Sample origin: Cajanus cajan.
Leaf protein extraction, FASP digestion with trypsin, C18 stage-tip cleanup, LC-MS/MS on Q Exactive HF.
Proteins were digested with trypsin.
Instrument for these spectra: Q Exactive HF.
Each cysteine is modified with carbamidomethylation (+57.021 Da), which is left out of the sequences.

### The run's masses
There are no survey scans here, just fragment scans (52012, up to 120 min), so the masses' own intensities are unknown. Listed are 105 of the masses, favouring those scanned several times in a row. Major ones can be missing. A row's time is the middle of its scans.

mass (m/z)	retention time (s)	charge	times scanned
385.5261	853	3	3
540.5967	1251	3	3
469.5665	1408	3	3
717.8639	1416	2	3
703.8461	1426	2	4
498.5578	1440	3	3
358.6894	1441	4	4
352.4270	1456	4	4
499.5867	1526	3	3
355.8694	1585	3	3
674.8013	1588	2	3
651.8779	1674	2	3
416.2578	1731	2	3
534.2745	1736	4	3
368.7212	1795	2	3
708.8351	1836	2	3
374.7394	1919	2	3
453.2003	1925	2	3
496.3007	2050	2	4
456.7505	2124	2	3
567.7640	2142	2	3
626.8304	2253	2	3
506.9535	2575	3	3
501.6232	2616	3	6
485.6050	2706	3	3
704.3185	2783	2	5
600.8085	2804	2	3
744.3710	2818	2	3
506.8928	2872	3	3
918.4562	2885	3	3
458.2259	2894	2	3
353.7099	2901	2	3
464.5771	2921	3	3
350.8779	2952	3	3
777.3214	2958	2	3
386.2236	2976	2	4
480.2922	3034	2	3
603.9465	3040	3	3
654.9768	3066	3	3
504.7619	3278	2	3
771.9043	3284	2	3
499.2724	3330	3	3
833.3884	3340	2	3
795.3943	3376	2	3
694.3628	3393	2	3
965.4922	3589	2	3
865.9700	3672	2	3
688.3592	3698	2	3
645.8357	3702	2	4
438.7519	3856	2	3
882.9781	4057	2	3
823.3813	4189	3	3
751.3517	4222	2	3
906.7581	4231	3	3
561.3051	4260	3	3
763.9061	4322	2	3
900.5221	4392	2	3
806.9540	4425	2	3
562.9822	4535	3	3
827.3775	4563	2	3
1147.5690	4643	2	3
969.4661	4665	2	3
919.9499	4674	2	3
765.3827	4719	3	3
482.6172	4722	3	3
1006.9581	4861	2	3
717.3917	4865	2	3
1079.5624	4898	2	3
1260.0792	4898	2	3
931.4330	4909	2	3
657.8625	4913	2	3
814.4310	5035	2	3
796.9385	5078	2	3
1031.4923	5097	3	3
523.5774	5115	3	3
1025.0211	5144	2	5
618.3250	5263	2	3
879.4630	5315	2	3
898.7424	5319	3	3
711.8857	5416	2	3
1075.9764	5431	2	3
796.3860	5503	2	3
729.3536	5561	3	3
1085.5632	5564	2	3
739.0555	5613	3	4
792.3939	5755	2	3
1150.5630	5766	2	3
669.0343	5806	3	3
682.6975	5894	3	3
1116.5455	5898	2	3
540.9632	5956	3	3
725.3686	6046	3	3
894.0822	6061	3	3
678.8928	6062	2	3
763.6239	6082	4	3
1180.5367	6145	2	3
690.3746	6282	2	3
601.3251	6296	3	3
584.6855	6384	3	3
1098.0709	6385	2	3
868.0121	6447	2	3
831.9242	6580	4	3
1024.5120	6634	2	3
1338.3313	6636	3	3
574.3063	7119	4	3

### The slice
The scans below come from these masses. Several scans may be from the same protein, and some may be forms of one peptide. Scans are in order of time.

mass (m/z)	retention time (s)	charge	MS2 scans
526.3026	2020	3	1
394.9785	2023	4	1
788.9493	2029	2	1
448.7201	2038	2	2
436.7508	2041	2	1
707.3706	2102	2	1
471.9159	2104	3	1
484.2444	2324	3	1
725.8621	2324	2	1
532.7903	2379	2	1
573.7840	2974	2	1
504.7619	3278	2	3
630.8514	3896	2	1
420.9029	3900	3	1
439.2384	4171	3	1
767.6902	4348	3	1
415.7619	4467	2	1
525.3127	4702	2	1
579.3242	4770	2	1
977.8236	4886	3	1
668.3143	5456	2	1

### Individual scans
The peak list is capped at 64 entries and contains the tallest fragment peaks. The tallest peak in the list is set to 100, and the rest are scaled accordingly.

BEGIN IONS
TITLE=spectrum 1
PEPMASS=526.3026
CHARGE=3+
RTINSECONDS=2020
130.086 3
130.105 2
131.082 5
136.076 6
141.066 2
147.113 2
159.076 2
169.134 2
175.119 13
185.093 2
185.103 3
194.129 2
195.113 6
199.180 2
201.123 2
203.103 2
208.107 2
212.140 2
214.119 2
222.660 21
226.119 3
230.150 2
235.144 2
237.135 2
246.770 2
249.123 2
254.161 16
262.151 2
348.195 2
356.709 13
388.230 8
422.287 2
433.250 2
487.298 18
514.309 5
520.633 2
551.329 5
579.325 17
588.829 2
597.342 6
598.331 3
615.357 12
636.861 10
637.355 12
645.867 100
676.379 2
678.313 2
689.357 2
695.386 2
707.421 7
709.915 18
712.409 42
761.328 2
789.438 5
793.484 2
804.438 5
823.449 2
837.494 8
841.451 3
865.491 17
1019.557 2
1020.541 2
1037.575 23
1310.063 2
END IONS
Peak assignments:
* 175.119 = y1
* 388.230 = y3
* 487.298 = y4
* 615.357 = y5
* 712.409 = y6
* 356.709 = y6(2+)
* 841.451 = y7
* 1037.575 = y9
* 597.342 = y10(2+)
* 645.867 = y11(2+)
* 709.915 = y12(2+)
* 159.076 = b2
* 865.491 = b8
* 433.250 = b8(2+)
* 598.331 = y5-NH3
* 695.386 = y6-NH3
* 348.195 = y6-NH3(2+)
* 823.449 = y7-H2O
* 1019.557 = y9-H2O
* 1020.541 = y9-NH3
* 588.829 = y10-NH3(2+)
* 636.861 = y11-H2O(2+)
* 637.355 = y11-NH3(2+)
* 141.066 = b2-H2O
* 262.151 = b5-NH3(2+)
* 131.082 = a2
* 837.494 = a8
* 212.140 = internal TK-H2O
* 214.119 = internal VN
* 226.119 = internal PQ
* 230.150 = internal TK
* 254.161 = internal PR
* 579.325 = internal PRPVE
* 676.379 = internal PRPVEP
Sequence: GTKPRPVEPQVNVR, probability 0.99

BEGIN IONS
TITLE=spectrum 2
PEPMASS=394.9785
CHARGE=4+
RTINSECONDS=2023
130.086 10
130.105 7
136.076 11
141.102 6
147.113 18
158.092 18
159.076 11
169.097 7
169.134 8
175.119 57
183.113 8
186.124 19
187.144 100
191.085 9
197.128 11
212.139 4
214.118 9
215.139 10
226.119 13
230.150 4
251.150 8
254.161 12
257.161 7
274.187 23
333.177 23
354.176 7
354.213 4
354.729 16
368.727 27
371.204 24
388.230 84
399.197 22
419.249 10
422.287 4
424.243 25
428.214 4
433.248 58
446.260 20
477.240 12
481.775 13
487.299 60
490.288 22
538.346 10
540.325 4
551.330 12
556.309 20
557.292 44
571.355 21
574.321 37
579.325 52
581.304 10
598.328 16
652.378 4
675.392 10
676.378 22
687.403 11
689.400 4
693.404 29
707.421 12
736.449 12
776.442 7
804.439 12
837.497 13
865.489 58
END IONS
The same neutral mass as scan 1, in a different charge state and at about the same time. Shared peaks include that scan's b2, b8, b8(2+), y1, y3 and y4.
Peak assignments:
* 175.119 = y1
* 274.187 = y2
* 388.230 = y3
* 487.299 = y4
* 159.076 = b2
* 540.325 = b5
* 736.449 = b7
* 368.727 = b7(2+)
* 865.489 = b8
* 433.248 = b8(2+)
* 481.775 = b9(2+)
* 158.092 = y1-NH3
* 257.161 = y2-NH3
* 371.204 = y3-NH3
* 598.328 = y5-NH3
* 424.243 = b8-H2O(2+)
* 837.497 = a8
* 579.325 = internal PRPVE
* 676.378 = internal PRPVEP
Sequence: GTKPRPVEPQVNVR, probability 0.99

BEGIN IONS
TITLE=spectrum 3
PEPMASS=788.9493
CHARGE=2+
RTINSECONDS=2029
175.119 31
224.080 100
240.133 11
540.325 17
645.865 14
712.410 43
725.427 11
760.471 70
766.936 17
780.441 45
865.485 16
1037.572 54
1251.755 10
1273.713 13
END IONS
Same neutral mass as scan 2, at another charge and at about the same time. Recurring here: that scan's b5, b8 and y1.
Peak assignments:
* 175.119 = y1
* 712.410 = y6
* 1037.572 = y9
* 645.865 = y11(2+)
* 540.325 = b5
* 865.485 = b8
* 1273.713 = y11-NH3
* 780.441 = p-NH3(2+)
Sequence: GTKPRPVEPQVNVR, probability 0.90

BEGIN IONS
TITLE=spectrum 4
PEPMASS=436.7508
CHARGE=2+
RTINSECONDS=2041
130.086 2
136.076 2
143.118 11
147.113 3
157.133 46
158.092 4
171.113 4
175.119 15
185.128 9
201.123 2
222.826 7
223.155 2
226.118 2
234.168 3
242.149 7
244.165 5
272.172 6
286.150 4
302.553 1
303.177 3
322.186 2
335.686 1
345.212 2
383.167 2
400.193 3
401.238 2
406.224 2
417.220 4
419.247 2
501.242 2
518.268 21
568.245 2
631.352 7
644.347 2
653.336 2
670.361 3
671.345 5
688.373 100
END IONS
Peak assignments:
* 175.119 = y1
* 303.177 = y2
* 417.220 = y3
* 518.268 = y4
* 631.352 = y5
* 688.373 = y6
* 185.128 = b2
* 242.149 = b3
* 158.092 = y1-NH3
* 286.150 = y2-NH3
* 400.193 = y3-NH3
* 501.242 = y4-NH3
* 670.361 = y6-H2O
* 671.345 = y6-NH3
* 335.686 = y6-H2O(2+)
* 157.133 = a2
* 143.118 = internal IG-CO
* 171.113 = internal IG
Sequence: AIGLTNQR, probability 0.99

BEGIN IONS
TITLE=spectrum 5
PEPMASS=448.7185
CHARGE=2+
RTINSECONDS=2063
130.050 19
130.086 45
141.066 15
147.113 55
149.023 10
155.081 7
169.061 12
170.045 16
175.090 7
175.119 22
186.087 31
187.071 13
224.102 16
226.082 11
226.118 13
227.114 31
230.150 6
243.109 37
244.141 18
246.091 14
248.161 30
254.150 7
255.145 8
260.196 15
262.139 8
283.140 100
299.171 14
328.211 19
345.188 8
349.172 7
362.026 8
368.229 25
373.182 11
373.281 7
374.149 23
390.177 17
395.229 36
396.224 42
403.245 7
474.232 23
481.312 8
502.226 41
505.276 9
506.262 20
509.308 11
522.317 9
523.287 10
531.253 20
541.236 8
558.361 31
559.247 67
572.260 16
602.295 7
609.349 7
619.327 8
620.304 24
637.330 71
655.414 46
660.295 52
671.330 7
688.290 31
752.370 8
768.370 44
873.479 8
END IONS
Peak assignments:
* 147.113 = y1
* 248.161 = y2
* 395.229 = y3
* 523.287 = y4
* 637.330 = y5
* 768.370 = y6
* 374.149 = b4
* 130.086 = y1-NH3
* 230.150 = y2-H2O
* 505.276 = y4-H2O
* 506.262 = y4-NH3
* 620.304 = y5-NH3
* 390.177 = internal NQF
Sequence: GAMNQFTK, probability 0.99

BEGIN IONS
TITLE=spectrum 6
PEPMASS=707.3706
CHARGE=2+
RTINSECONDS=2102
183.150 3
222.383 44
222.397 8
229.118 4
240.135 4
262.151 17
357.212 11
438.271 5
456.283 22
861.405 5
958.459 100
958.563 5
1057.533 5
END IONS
Peak assignments:
* 262.151 = y2
* 861.405 = y8
* 958.459 = y9
* 1057.533 = y10
* 229.118 = b2
* 357.212 = b3
* 456.283 = b4
* 438.271 = b4-H2O
Sequence: VEKVPGGQLEDSR, probability 0.90

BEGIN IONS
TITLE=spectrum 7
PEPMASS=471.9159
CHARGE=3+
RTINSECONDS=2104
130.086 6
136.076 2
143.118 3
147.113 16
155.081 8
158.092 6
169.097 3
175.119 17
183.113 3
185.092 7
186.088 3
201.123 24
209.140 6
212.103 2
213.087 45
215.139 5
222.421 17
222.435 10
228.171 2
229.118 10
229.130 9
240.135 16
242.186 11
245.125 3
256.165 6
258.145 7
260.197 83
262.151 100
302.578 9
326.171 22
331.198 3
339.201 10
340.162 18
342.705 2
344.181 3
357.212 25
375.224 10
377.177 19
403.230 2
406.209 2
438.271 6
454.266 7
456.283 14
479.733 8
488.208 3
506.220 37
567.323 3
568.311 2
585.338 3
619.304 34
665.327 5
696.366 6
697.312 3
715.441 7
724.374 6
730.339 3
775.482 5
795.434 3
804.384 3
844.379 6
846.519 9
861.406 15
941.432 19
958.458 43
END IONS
The same neutral mass as scan 6, at another charge and at about the same time. Shared peaks include that scan's b2, b3, b4, y2, y8 and y9.
Peak assignments:
* 175.119 = y1
* 262.151 = y2
* 377.177 = y3
* 506.220 = y4
* 619.304 = y5
* 804.384 = y7
* 861.406 = y8
* 958.458 = y9
* 479.733 = y9(2+)
* 229.118 = b2
* 357.212 = b3
* 456.283 = b4
* 795.434 = b8
* 158.092 = y1-NH3
* 245.125 = y2-NH3
* 488.208 = y4-H2O
* 730.339 = y6-NH3
* 844.379 = y8-NH3
* 941.432 = y9-NH3
* 339.201 = b3-H2O
* 438.271 = b4-H2O
* 201.123 = a2
* 155.081 = internal PG
* 186.088 = internal GQ
* 212.103 = internal PGG
* 228.171 = internal KV
* 240.135 = internal EK-H2O
* 258.145 = internal EK
* 340.162 = internal PGGQ
* 454.266 = internal EKVP
Sequence: VEKVPGGQLEDSR, probability 0.99

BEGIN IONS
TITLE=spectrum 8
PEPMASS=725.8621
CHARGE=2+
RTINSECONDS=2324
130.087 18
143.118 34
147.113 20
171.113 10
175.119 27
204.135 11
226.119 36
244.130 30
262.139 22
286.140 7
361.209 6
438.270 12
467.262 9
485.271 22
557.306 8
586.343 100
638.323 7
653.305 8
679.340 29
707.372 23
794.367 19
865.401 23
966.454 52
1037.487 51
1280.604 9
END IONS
Peak assignments:
* 147.113 = y1
* 262.139 = y2
* 361.209 = y3
* 679.340 = y6
* 794.367 = y7
* 865.401 = y8
* 966.454 = y9
* 1037.487 = y10
* 1280.604 = y12
* 171.113 = b2
* 286.140 = b3
* 485.271 = b5
* 130.087 = y1-NH3
* 244.130 = y2-H2O
* 467.262 = b5-H2O
* 143.118 = a2
Sequence: AVDKATADGFNVDK, probability 0.99

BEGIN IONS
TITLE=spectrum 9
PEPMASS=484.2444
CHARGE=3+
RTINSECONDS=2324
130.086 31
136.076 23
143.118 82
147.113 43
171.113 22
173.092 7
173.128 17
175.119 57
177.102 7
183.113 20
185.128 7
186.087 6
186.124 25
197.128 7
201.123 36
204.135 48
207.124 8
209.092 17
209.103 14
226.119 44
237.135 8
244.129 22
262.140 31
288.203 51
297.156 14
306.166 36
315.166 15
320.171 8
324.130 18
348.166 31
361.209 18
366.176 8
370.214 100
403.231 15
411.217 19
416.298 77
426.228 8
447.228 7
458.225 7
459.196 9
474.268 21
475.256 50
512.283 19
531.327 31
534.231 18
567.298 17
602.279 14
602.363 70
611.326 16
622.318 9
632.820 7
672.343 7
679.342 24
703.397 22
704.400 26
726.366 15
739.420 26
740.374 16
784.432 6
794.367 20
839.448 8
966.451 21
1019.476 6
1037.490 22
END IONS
Same neutral mass as scan 8, at another charge and at about the same time. The peaks in common include that scan's b2, y1, y2, y3, y6, y7, y9 and y10.
Peak assignments:
* 147.113 = y1
* 262.140 = y2
* 361.209 = y3
* 475.256 = y4
* 622.318 = y5
* 679.342 = y6
* 794.367 = y7
* 966.451 = y9
* 1037.490 = y10
* 171.113 = b2
* 130.086 = y1-NH3
* 244.129 = y2-H2O
* 458.225 = y4-NH3
* 1019.476 = y10-H2O
* 143.118 = a2
* 315.166 = internal DKA
Sequence: AVDKATADGFNVDK, probability 0.99

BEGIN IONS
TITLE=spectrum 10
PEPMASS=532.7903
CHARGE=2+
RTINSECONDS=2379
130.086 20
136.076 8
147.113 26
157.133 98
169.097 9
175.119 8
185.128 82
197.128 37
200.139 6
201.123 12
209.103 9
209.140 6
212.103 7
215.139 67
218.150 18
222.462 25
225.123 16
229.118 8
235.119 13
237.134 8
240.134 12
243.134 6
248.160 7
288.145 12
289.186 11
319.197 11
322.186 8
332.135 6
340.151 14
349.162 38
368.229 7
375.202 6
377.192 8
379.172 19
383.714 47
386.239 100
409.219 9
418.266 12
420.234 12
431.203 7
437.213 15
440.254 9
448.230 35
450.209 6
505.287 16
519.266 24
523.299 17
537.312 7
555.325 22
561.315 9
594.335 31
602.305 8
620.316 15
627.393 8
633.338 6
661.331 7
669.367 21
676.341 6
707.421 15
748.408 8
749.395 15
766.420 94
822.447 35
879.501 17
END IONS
Peak assignments:
* 147.113 = y1
* 218.150 = y2
* 289.186 = y3
* 386.239 = y4
* 523.299 = y5
* 594.335 = y6
* 707.421 = y7
* 822.447 = y8
* 243.134 = b2
* 130.086 = y1-NH3
* 200.139 = y2-H2O
* 201.123 = y2-NH3
* 368.229 = y4-H2O
* 225.123 = b2-H2O
* 340.151 = b3-H2O
* 661.331 = b6-H2O
* 215.139 = a2
* 240.134 = internal PAA
* 322.186 = internal LAH
* 377.192 = internal AHPA
* 437.213 = internal DLAH
Sequence: ELDLAHPAAK, probability 0.99

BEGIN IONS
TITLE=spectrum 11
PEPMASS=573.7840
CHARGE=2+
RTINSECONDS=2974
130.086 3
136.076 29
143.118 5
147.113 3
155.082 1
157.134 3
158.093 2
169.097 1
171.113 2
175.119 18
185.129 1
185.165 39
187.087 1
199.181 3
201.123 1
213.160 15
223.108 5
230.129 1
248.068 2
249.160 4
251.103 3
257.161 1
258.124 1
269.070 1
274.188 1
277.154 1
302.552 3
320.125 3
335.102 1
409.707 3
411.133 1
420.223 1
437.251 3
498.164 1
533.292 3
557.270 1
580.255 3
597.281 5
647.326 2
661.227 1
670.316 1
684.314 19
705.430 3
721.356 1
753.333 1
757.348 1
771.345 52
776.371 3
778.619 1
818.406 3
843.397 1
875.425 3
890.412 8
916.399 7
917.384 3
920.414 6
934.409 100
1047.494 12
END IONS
Peak assignments:
* 175.119 = y1
* 274.188 = y2
* 437.251 = y3
* 597.281 = y4
* 684.314 = y5
* 771.345 = y6
* 934.409 = y7
* 1047.494 = y8
* 213.160 = b2
* 158.093 = y1-NH3
* 257.161 = y2-NH3
* 420.223 = y3-NH3
* 580.255 = y4-NH3
* 753.333 = y6-H2O
* 916.399 = y7-H2O
* 917.384 = y7-NH3
* 185.165 = a2
* 223.108 = internal YS-CO
* 248.068 = internal SC
* 249.160 = internal LY-CO
* 251.103 = internal YS
* 277.154 = internal LY
* 335.102 = internal SSC
* 411.133 = internal SCY
* 498.164 = internal YSSC
* 136.076 = imm Y
Sequence: VLYSSCYVR, probability 0.99

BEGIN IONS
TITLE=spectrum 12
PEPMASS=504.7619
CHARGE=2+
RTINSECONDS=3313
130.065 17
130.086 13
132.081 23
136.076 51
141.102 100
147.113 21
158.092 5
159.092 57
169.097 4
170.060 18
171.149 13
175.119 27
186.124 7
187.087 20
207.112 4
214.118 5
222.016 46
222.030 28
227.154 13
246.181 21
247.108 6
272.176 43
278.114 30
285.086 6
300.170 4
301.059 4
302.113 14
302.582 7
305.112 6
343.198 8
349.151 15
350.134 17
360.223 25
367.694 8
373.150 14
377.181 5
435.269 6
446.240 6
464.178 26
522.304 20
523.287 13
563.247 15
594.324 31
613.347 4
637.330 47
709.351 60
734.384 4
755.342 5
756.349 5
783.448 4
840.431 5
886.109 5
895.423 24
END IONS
Peak assignments:
* 147.113 = y1
* 246.181 = y2
* 360.223 = y3
* 523.287 = y4
* 594.324 = y5
* 709.351 = y6
* 895.423 = y7
* 300.170 = b2
* 130.086 = y1-NH3
* 343.198 = y3-NH3
* 272.176 = a2
* 349.151 = internal AYN
* 350.134 = internal DAY
* 373.150 = internal WDA
* 377.181 = internal YNV
* 464.178 = internal DAYN
* 136.076 = imm Y
* 159.092 = imm W
Sequence: IWDAYNVK, probability 0.99

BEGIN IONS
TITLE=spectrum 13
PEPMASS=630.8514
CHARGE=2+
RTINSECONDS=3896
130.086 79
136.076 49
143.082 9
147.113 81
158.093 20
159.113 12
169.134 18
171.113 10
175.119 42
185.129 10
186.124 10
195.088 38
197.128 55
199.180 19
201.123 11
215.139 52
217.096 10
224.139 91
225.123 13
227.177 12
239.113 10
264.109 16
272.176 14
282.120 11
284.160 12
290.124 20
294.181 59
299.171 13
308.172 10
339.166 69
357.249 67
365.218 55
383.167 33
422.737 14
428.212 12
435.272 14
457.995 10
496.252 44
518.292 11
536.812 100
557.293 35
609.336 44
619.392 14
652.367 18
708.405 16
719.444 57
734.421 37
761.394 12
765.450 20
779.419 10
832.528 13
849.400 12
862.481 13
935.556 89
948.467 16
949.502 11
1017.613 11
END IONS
Peak assignments:
* 147.113 = y1
* 294.181 = y2
* 365.218 = y3
* 652.367 = y6
* 765.450 = y7
* 935.556 = y9
* 536.812 = y10(2+)
* 383.167 = b4
* 496.252 = b5
* 609.336 = b6
* 130.086 = y1-NH3
* 949.502 = b10-H2O
* 308.172 = internal HGL
Sequence: STHGLLSTVAFK, probability 0.99

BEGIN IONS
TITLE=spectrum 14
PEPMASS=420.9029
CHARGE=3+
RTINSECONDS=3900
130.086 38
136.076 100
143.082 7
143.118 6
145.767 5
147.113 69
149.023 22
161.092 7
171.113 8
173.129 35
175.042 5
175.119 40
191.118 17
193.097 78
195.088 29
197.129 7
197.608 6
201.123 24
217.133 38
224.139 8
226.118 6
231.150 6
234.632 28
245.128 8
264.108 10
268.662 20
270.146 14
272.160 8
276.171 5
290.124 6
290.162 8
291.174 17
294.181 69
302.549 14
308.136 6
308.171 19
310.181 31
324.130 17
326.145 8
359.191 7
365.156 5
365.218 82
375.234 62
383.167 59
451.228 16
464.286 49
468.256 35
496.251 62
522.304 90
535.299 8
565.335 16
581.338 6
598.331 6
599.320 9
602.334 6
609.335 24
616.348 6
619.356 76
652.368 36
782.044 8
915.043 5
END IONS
The same neutral mass as scan 13, at another charge and at about the same time. Recurring here: scan 13's b4, b5, b6, y1, y2, y3 and y6.
Peak assignments:
* 147.113 = y1
* 294.181 = y2
* 365.218 = y3
* 464.286 = y4
* 565.335 = y5
* 652.368 = y6
* 326.145 = b3
* 383.167 = b4
* 496.251 = b5
* 609.335 = b6
* 130.086 = y1-NH3
* 276.171 = y2-H2O
* 308.136 = b3-H2O
* 365.156 = b4-H2O
* 161.092 = a2
* 468.256 = a5
* 581.338 = a6
* 272.160 = internal TVA
* 308.171 = internal HGL
* 359.191 = internal STVA
Sequence: STHGLLSTVAFK, probability 0.99

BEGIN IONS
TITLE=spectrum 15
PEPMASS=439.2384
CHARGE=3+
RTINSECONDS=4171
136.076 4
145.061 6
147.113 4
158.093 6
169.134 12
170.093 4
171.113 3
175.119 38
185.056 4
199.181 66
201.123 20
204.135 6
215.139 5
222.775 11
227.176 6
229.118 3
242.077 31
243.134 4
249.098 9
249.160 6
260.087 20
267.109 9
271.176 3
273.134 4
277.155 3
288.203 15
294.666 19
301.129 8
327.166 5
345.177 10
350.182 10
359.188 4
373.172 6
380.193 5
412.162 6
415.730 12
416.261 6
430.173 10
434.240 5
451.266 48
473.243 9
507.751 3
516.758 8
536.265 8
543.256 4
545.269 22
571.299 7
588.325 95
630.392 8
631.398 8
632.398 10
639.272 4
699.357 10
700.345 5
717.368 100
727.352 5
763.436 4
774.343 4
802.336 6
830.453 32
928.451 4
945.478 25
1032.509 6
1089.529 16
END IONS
Peak assignments:
* 175.119 = y1
* 288.203 = y2
* 451.266 = y3
* 588.325 = y4
* 294.666 = y4(2+)
* 717.368 = y5
* 359.188 = y5(2+)
* 830.453 = y6
* 415.730 = y6(2+)
* 945.478 = y7
* 473.243 = y7(2+)
* 1032.509 = y8
* 516.758 = y8(2+)
* 1089.529 = y9
* 545.269 = y9(2+)
* 227.176 = b2
* 571.299 = b10(2+)
* 158.093 = y1-NH3
* 271.176 = y2-NH3
* 434.240 = y3-NH3
* 699.357 = y5-H2O
* 700.345 = y5-NH3
* 350.182 = y5-H2O(2+)
* 928.451 = y7-NH3
* 507.751 = y8-H2O(2+)
* 536.265 = y9-H2O(2+)
* 199.181 = a2
* 145.061 = internal GS
* 171.113 = internal IG
* 201.123 = internal DI-CO
* 215.139 = internal IE-CO
* 229.118 = internal DI
* 242.077 = internal GSD-H2O
* 243.134 = internal IE
* 249.098 = internal EH-H2O
* 249.160 = internal YI-CO
* 260.087 = internal GSD
* 267.109 = internal EH
* 273.134 = internal HY-CO
* 277.155 = internal YI
* 301.129 = internal HY
* 373.172 = internal IGSD
* 380.193 = internal IEH
* 412.162 = internal EHY-H2O
* 430.173 = internal EHY
* 543.256 = internal IEHY
* 136.076 = imm Y
Sequence: LIGSDIEHYIR, probability 0.99

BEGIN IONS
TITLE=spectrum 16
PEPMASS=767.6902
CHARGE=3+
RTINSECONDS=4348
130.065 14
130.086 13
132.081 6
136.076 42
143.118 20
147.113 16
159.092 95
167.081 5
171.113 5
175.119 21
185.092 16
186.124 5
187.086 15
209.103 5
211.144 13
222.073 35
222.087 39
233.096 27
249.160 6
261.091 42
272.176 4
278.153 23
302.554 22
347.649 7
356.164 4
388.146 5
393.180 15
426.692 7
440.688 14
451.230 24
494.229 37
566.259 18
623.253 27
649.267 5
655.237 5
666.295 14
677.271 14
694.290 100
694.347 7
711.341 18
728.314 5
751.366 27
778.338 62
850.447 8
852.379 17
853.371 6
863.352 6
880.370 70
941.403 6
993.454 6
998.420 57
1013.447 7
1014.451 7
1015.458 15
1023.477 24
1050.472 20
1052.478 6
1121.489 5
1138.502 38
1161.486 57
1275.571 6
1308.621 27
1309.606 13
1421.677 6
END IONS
Peak assignments:
* 147.113 = y1
* 278.153 = y2
* 393.180 = y3
* 494.229 = y4
* 694.347 = y6
* 751.366 = y7
* 1023.477 = y10
* 1138.502 = y11
* 1308.621 = y13
* 209.103 = b2
* 623.253 = b6
* 694.290 = b7
* 347.649 = b7(2+)
* 880.370 = b8
* 440.688 = b8(2+)
* 993.454 = b9
* 1050.472 = b10
* 130.086 = y1-NH3
* 666.295 = a7
* 852.379 = a8
* 143.118 = internal IG-CO
* 171.113 = internal IG
* 388.146 = internal DGNT
* 159.092 = imm W
Sequence: HANGENAWIGIDGNTGSITDMK, probability 0.99

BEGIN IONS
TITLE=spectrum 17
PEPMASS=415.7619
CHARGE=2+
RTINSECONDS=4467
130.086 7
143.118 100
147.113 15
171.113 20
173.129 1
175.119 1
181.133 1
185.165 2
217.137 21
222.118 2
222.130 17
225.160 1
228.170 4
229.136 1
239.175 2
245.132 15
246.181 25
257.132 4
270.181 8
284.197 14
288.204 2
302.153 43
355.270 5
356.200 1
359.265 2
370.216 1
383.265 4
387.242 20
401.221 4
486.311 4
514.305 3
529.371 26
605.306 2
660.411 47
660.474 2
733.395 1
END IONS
Peak assignments:
* 147.113 = y1
* 246.181 = y2
* 359.265 = y3
* 529.371 = y5
* 660.411 = y6
* 171.113 = b2
* 302.153 = b3
* 130.086 = y1-NH3
* 228.170 = y2-H2O
* 143.118 = a2
* 217.137 = internal IM-CO
* 245.132 = internal IM
* 270.181 = internal GLV
* 284.197 = internal LGL
* 383.265 = internal LGLV
Sequence: GIMLGLVK, probability 0.98

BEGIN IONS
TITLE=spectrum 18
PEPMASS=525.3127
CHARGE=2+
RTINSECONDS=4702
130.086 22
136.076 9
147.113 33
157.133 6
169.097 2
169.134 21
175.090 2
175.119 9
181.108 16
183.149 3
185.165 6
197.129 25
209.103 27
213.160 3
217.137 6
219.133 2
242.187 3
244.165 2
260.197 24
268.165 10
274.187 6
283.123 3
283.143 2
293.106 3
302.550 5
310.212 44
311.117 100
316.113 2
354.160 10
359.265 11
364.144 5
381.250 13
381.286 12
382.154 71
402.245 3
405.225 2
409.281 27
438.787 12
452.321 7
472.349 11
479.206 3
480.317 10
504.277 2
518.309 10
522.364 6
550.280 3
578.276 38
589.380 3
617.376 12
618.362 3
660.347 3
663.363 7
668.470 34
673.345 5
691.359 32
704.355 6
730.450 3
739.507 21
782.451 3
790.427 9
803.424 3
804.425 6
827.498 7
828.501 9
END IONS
Peak assignments:
* 147.113 = y1
* 260.197 = y2
* 359.265 = y3
* 472.349 = y4
* 668.470 = y6
* 739.507 = y7
* 438.787 = y8(2+)
* 311.117 = b2
* 382.154 = b3
* 479.206 = b4
* 578.276 = b5
* 691.359 = b6
* 790.427 = b7
* 130.086 = y1-NH3
* 242.187 = y2-H2O
* 293.106 = b2-H2O
* 364.144 = b3-H2O
* 673.345 = b6-H2O
* 283.123 = a2
* 354.160 = a3
* 550.280 = a5
* 663.363 = a6
* 169.097 = internal AP
* 169.134 = internal PV-CO
* 181.108 = internal HA-CO
* 185.165 = internal VL-CO
* 197.129 = internal PV
* 209.103 = internal HA
* 213.160 = internal VL
* 268.165 = internal APV
* 310.212 = internal PVL
* 381.250 = internal APVL
* 405.225 = internal HAPV
* 409.281 = internal PVLV
* 522.364 = internal PVLVL
Sequence: [Acetyl]-MHAPVLVLK, probability 0.99

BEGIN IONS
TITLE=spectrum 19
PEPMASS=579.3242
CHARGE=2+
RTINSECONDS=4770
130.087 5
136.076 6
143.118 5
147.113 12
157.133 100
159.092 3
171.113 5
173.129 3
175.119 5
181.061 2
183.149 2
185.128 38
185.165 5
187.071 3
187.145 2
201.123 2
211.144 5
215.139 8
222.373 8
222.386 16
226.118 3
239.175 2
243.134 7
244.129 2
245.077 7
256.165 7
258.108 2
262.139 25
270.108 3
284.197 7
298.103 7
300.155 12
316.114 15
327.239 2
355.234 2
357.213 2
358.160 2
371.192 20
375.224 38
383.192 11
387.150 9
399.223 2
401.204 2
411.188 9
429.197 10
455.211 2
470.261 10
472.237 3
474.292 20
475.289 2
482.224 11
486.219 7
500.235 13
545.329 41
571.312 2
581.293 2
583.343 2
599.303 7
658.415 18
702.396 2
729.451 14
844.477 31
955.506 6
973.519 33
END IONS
Peak assignments:
* 147.113 = y1
* 262.139 = y2
* 375.224 = y3
* 474.292 = y4
* 545.329 = y5
* 658.415 = y6
* 729.451 = y7
* 844.477 = y8
* 973.519 = y9
* 185.128 = b2
* 429.197 = b4
* 500.235 = b5
* 130.087 = y1-NH3
* 244.129 = y2-H2O
* 357.213 = y3-H2O
* 955.506 = y9-H2O
* 411.188 = b4-H2O
* 482.224 = b5-H2O
* 157.133 = a2
* 401.204 = a4
* 472.237 = a5
* 143.118 = internal AV-CO
* 171.113 = internal AV
* 187.071 = internal DA
* 215.139 = internal LE-CO
* 243.134 = internal LE
* 245.077 = internal ED
* 256.165 = internal AIA
* 284.197 = internal IAV
* 298.103 = internal EDA-H2O
* 300.155 = internal DAI
* 316.114 = internal EDA
* 355.234 = internal AIAV
* 358.160 = internal LED
* 371.192 = internal DAIA
* 399.223 = internal AVLD
Sequence: ALEDAIAVLDK, probability 0.99

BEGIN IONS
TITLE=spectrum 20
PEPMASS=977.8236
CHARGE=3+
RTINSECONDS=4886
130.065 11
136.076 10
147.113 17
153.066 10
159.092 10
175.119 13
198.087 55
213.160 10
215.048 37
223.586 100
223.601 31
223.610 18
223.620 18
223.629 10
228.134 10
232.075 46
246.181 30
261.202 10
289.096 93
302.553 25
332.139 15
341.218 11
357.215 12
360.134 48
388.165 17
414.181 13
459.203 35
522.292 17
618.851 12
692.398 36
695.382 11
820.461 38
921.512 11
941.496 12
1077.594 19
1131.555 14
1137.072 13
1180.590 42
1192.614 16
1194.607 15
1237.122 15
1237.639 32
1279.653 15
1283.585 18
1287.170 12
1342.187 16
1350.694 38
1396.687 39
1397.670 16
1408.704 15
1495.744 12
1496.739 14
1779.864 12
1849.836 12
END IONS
Peak assignments:
* 147.113 = y1
* 246.181 = y2
* 522.292 = y4
* 692.398 = y6
* 820.461 = y8
* 921.512 = y9
* 1077.594 = y11
* 1192.614 = y12
* 1279.653 = y13
* 1408.704 = y14
* 1180.590 = y22(2+)
* 1237.122 = y23(2+)
* 1350.694 = y26(2+)
* 232.075 = b2
* 289.096 = b3
* 360.134 = b4
* 459.203 = b5
* 941.496 = b9
* 357.215 = y3-H2O
* 1342.187 = y26-NH3(2+)
* 332.139 = a4
* 213.160 = internal VI
* 228.134 = internal GAV
* 341.218 = internal GAVI
* 388.165 = internal CGAV
Sequence: ACGAVIVNRPDELQESDVGTGAGLFEVK, probability 0.99

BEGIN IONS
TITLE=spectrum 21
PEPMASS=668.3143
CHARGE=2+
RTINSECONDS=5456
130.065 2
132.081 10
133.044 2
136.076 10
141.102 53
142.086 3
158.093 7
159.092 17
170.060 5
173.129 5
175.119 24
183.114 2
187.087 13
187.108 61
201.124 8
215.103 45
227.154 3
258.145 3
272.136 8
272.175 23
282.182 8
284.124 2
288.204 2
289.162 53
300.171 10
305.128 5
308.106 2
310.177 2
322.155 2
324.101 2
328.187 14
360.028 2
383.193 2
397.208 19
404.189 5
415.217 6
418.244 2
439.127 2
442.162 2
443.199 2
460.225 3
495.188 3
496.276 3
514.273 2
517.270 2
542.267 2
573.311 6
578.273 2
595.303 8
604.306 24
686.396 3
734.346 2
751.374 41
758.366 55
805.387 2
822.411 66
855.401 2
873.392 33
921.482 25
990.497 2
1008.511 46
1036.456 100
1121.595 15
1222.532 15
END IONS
Peak assignments:
* 175.119 = y1
* 288.204 = y2
* 595.303 = y4
* 758.366 = y5
* 873.392 = y6
* 1036.456 = y7
* 1222.532 = y8
* 300.171 = b2
* 158.093 = y1-NH3
* 418.244 = y3-NH3
* 578.273 = y4-NH3
* 272.175 = a2
* 439.127 = internal DYC
* 442.162 = internal YDY
* 133.044 = imm C(cam)
* 136.076 = imm Y
* 159.092 = imm W
Sequence: IWYDYCFLR, probability 0.99
Another precursor seems to contribute: DVLSVAFSIDNR/2 at m/z 668.35, with b2 215.103, y2 289.162, b3 328.187, y3 404.189, b4 415.217, y4 517.270, y5 604.306, y6 751.374, y7 822.411, y8 921.482, y9 1008.511, y10 1121.595

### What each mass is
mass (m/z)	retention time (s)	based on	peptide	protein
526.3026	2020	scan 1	GTKPRPVEPQVNVR	NAD(P)H-quinone oxidoreductase subunit M, chloroplastic (A0A151TSI6)
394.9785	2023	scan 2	GTKPRPVEPQVNVR	NAD(P)H-quinone oxidoreductase subunit M, chloroplastic (A0A151TSI6)
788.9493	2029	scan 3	GTKPRPVEPQVNVR	NAD(P)H-quinone oxidoreductase subunit M, chloroplastic (A0A151TSI6)
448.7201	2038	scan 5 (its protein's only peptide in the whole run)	GAMNQFTK	Tropinone reductase isogeny (A0A151SXU1) (rests on one peptide)
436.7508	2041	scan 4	AIGLTNQR	glycerol kinase (A0A151RMQ5)
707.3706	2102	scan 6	VEKVPGGQLEDSR	T-complex protein 1 subunit gamma (A0A151RIB7)
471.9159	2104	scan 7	VEKVPGGQLEDSR	T-complex protein 1 subunit gamma (A0A151RIB7)
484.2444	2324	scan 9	AVDKATADGFNVDK	glycerol kinase (A0A151RMQ5)
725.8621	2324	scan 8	AVDKATADGFNVDK	glycerol kinase (A0A151RMQ5)
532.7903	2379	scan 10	ELDLAHPAAK	T-complex protein 1 subunit gamma (A0A151RIB7)
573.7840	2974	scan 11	VLYSSCYVR	Cysteine-rich repeat secretory protein 55 (A0A151SCN3)
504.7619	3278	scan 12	IWDAYNVK	T-complex protein 1 subunit gamma (A0A151RIB7)
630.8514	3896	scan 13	STHGLLSTVAFK	glycerol kinase (A0A151RMQ5)
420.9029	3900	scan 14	STHGLLSTVAFK	glycerol kinase (A0A151RMQ5)
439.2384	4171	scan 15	LIGSDIEHYIR	NAD(P)H-quinone oxidoreductase subunit M, chloroplastic (A0A151TSI6)
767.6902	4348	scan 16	HANGENAWIGIDGNTGSITDMK	T-complex protein 1 subunit gamma (A0A151RIB7)
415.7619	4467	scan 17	GIMLGLVK	T-complex protein 1 subunit gamma (A0A151RIB7)
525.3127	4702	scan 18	[Acetyl]-MHAPVLVLK	T-complex protein 1 subunit gamma (A0A151RIB7)
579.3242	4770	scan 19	ALEDAIAVLDK	T-complex protein 1 subunit gamma (A0A151RIB7)
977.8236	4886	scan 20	ACGAVIVNRPDELQESDVGTGAGLFEVK	T-complex protein 1 subunit gamma (A0A151RIB7)
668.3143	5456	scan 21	IWYDYCFLR	Cysteine-rich repeat secretory protein 55 (A0A151SCN3)

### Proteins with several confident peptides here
- Scans 1, 2, 3 and 15: 2 peptides of NAD(P)H-quinone oxidoreductase subunit M, chloroplastic (KK1_009211, A0A151TSI6). These scans cover residues 70-83 and 168-178 of its 218 residues.
- Scans 4, 8, 9, 13 and 14: 3 peptides of glycerol kinase (KK1_034711, A0A151RMQ5). These scans cover residues 66-79, 83-90 and 292-303 of its 520 residues.
- Scans 6, 7, 10, 12, 16, 17, 18, 19 and 20: 8 peptides of T-complex protein 1 subunit gamma (KK1_036320, A0A151RIB7). These scans cover residues 1-9, 67-76, 126-136, 147-154, 199-211, 325-352, 469-490 and 494-501 of its 555 residues.
- Scans 11 and 21: 2 peptides of Cysteine-rich repeat secretory protein 55 (KK1_025526, A0A151SCN3). These scans cover residues 112-120 and 224-232 of its 259 residues.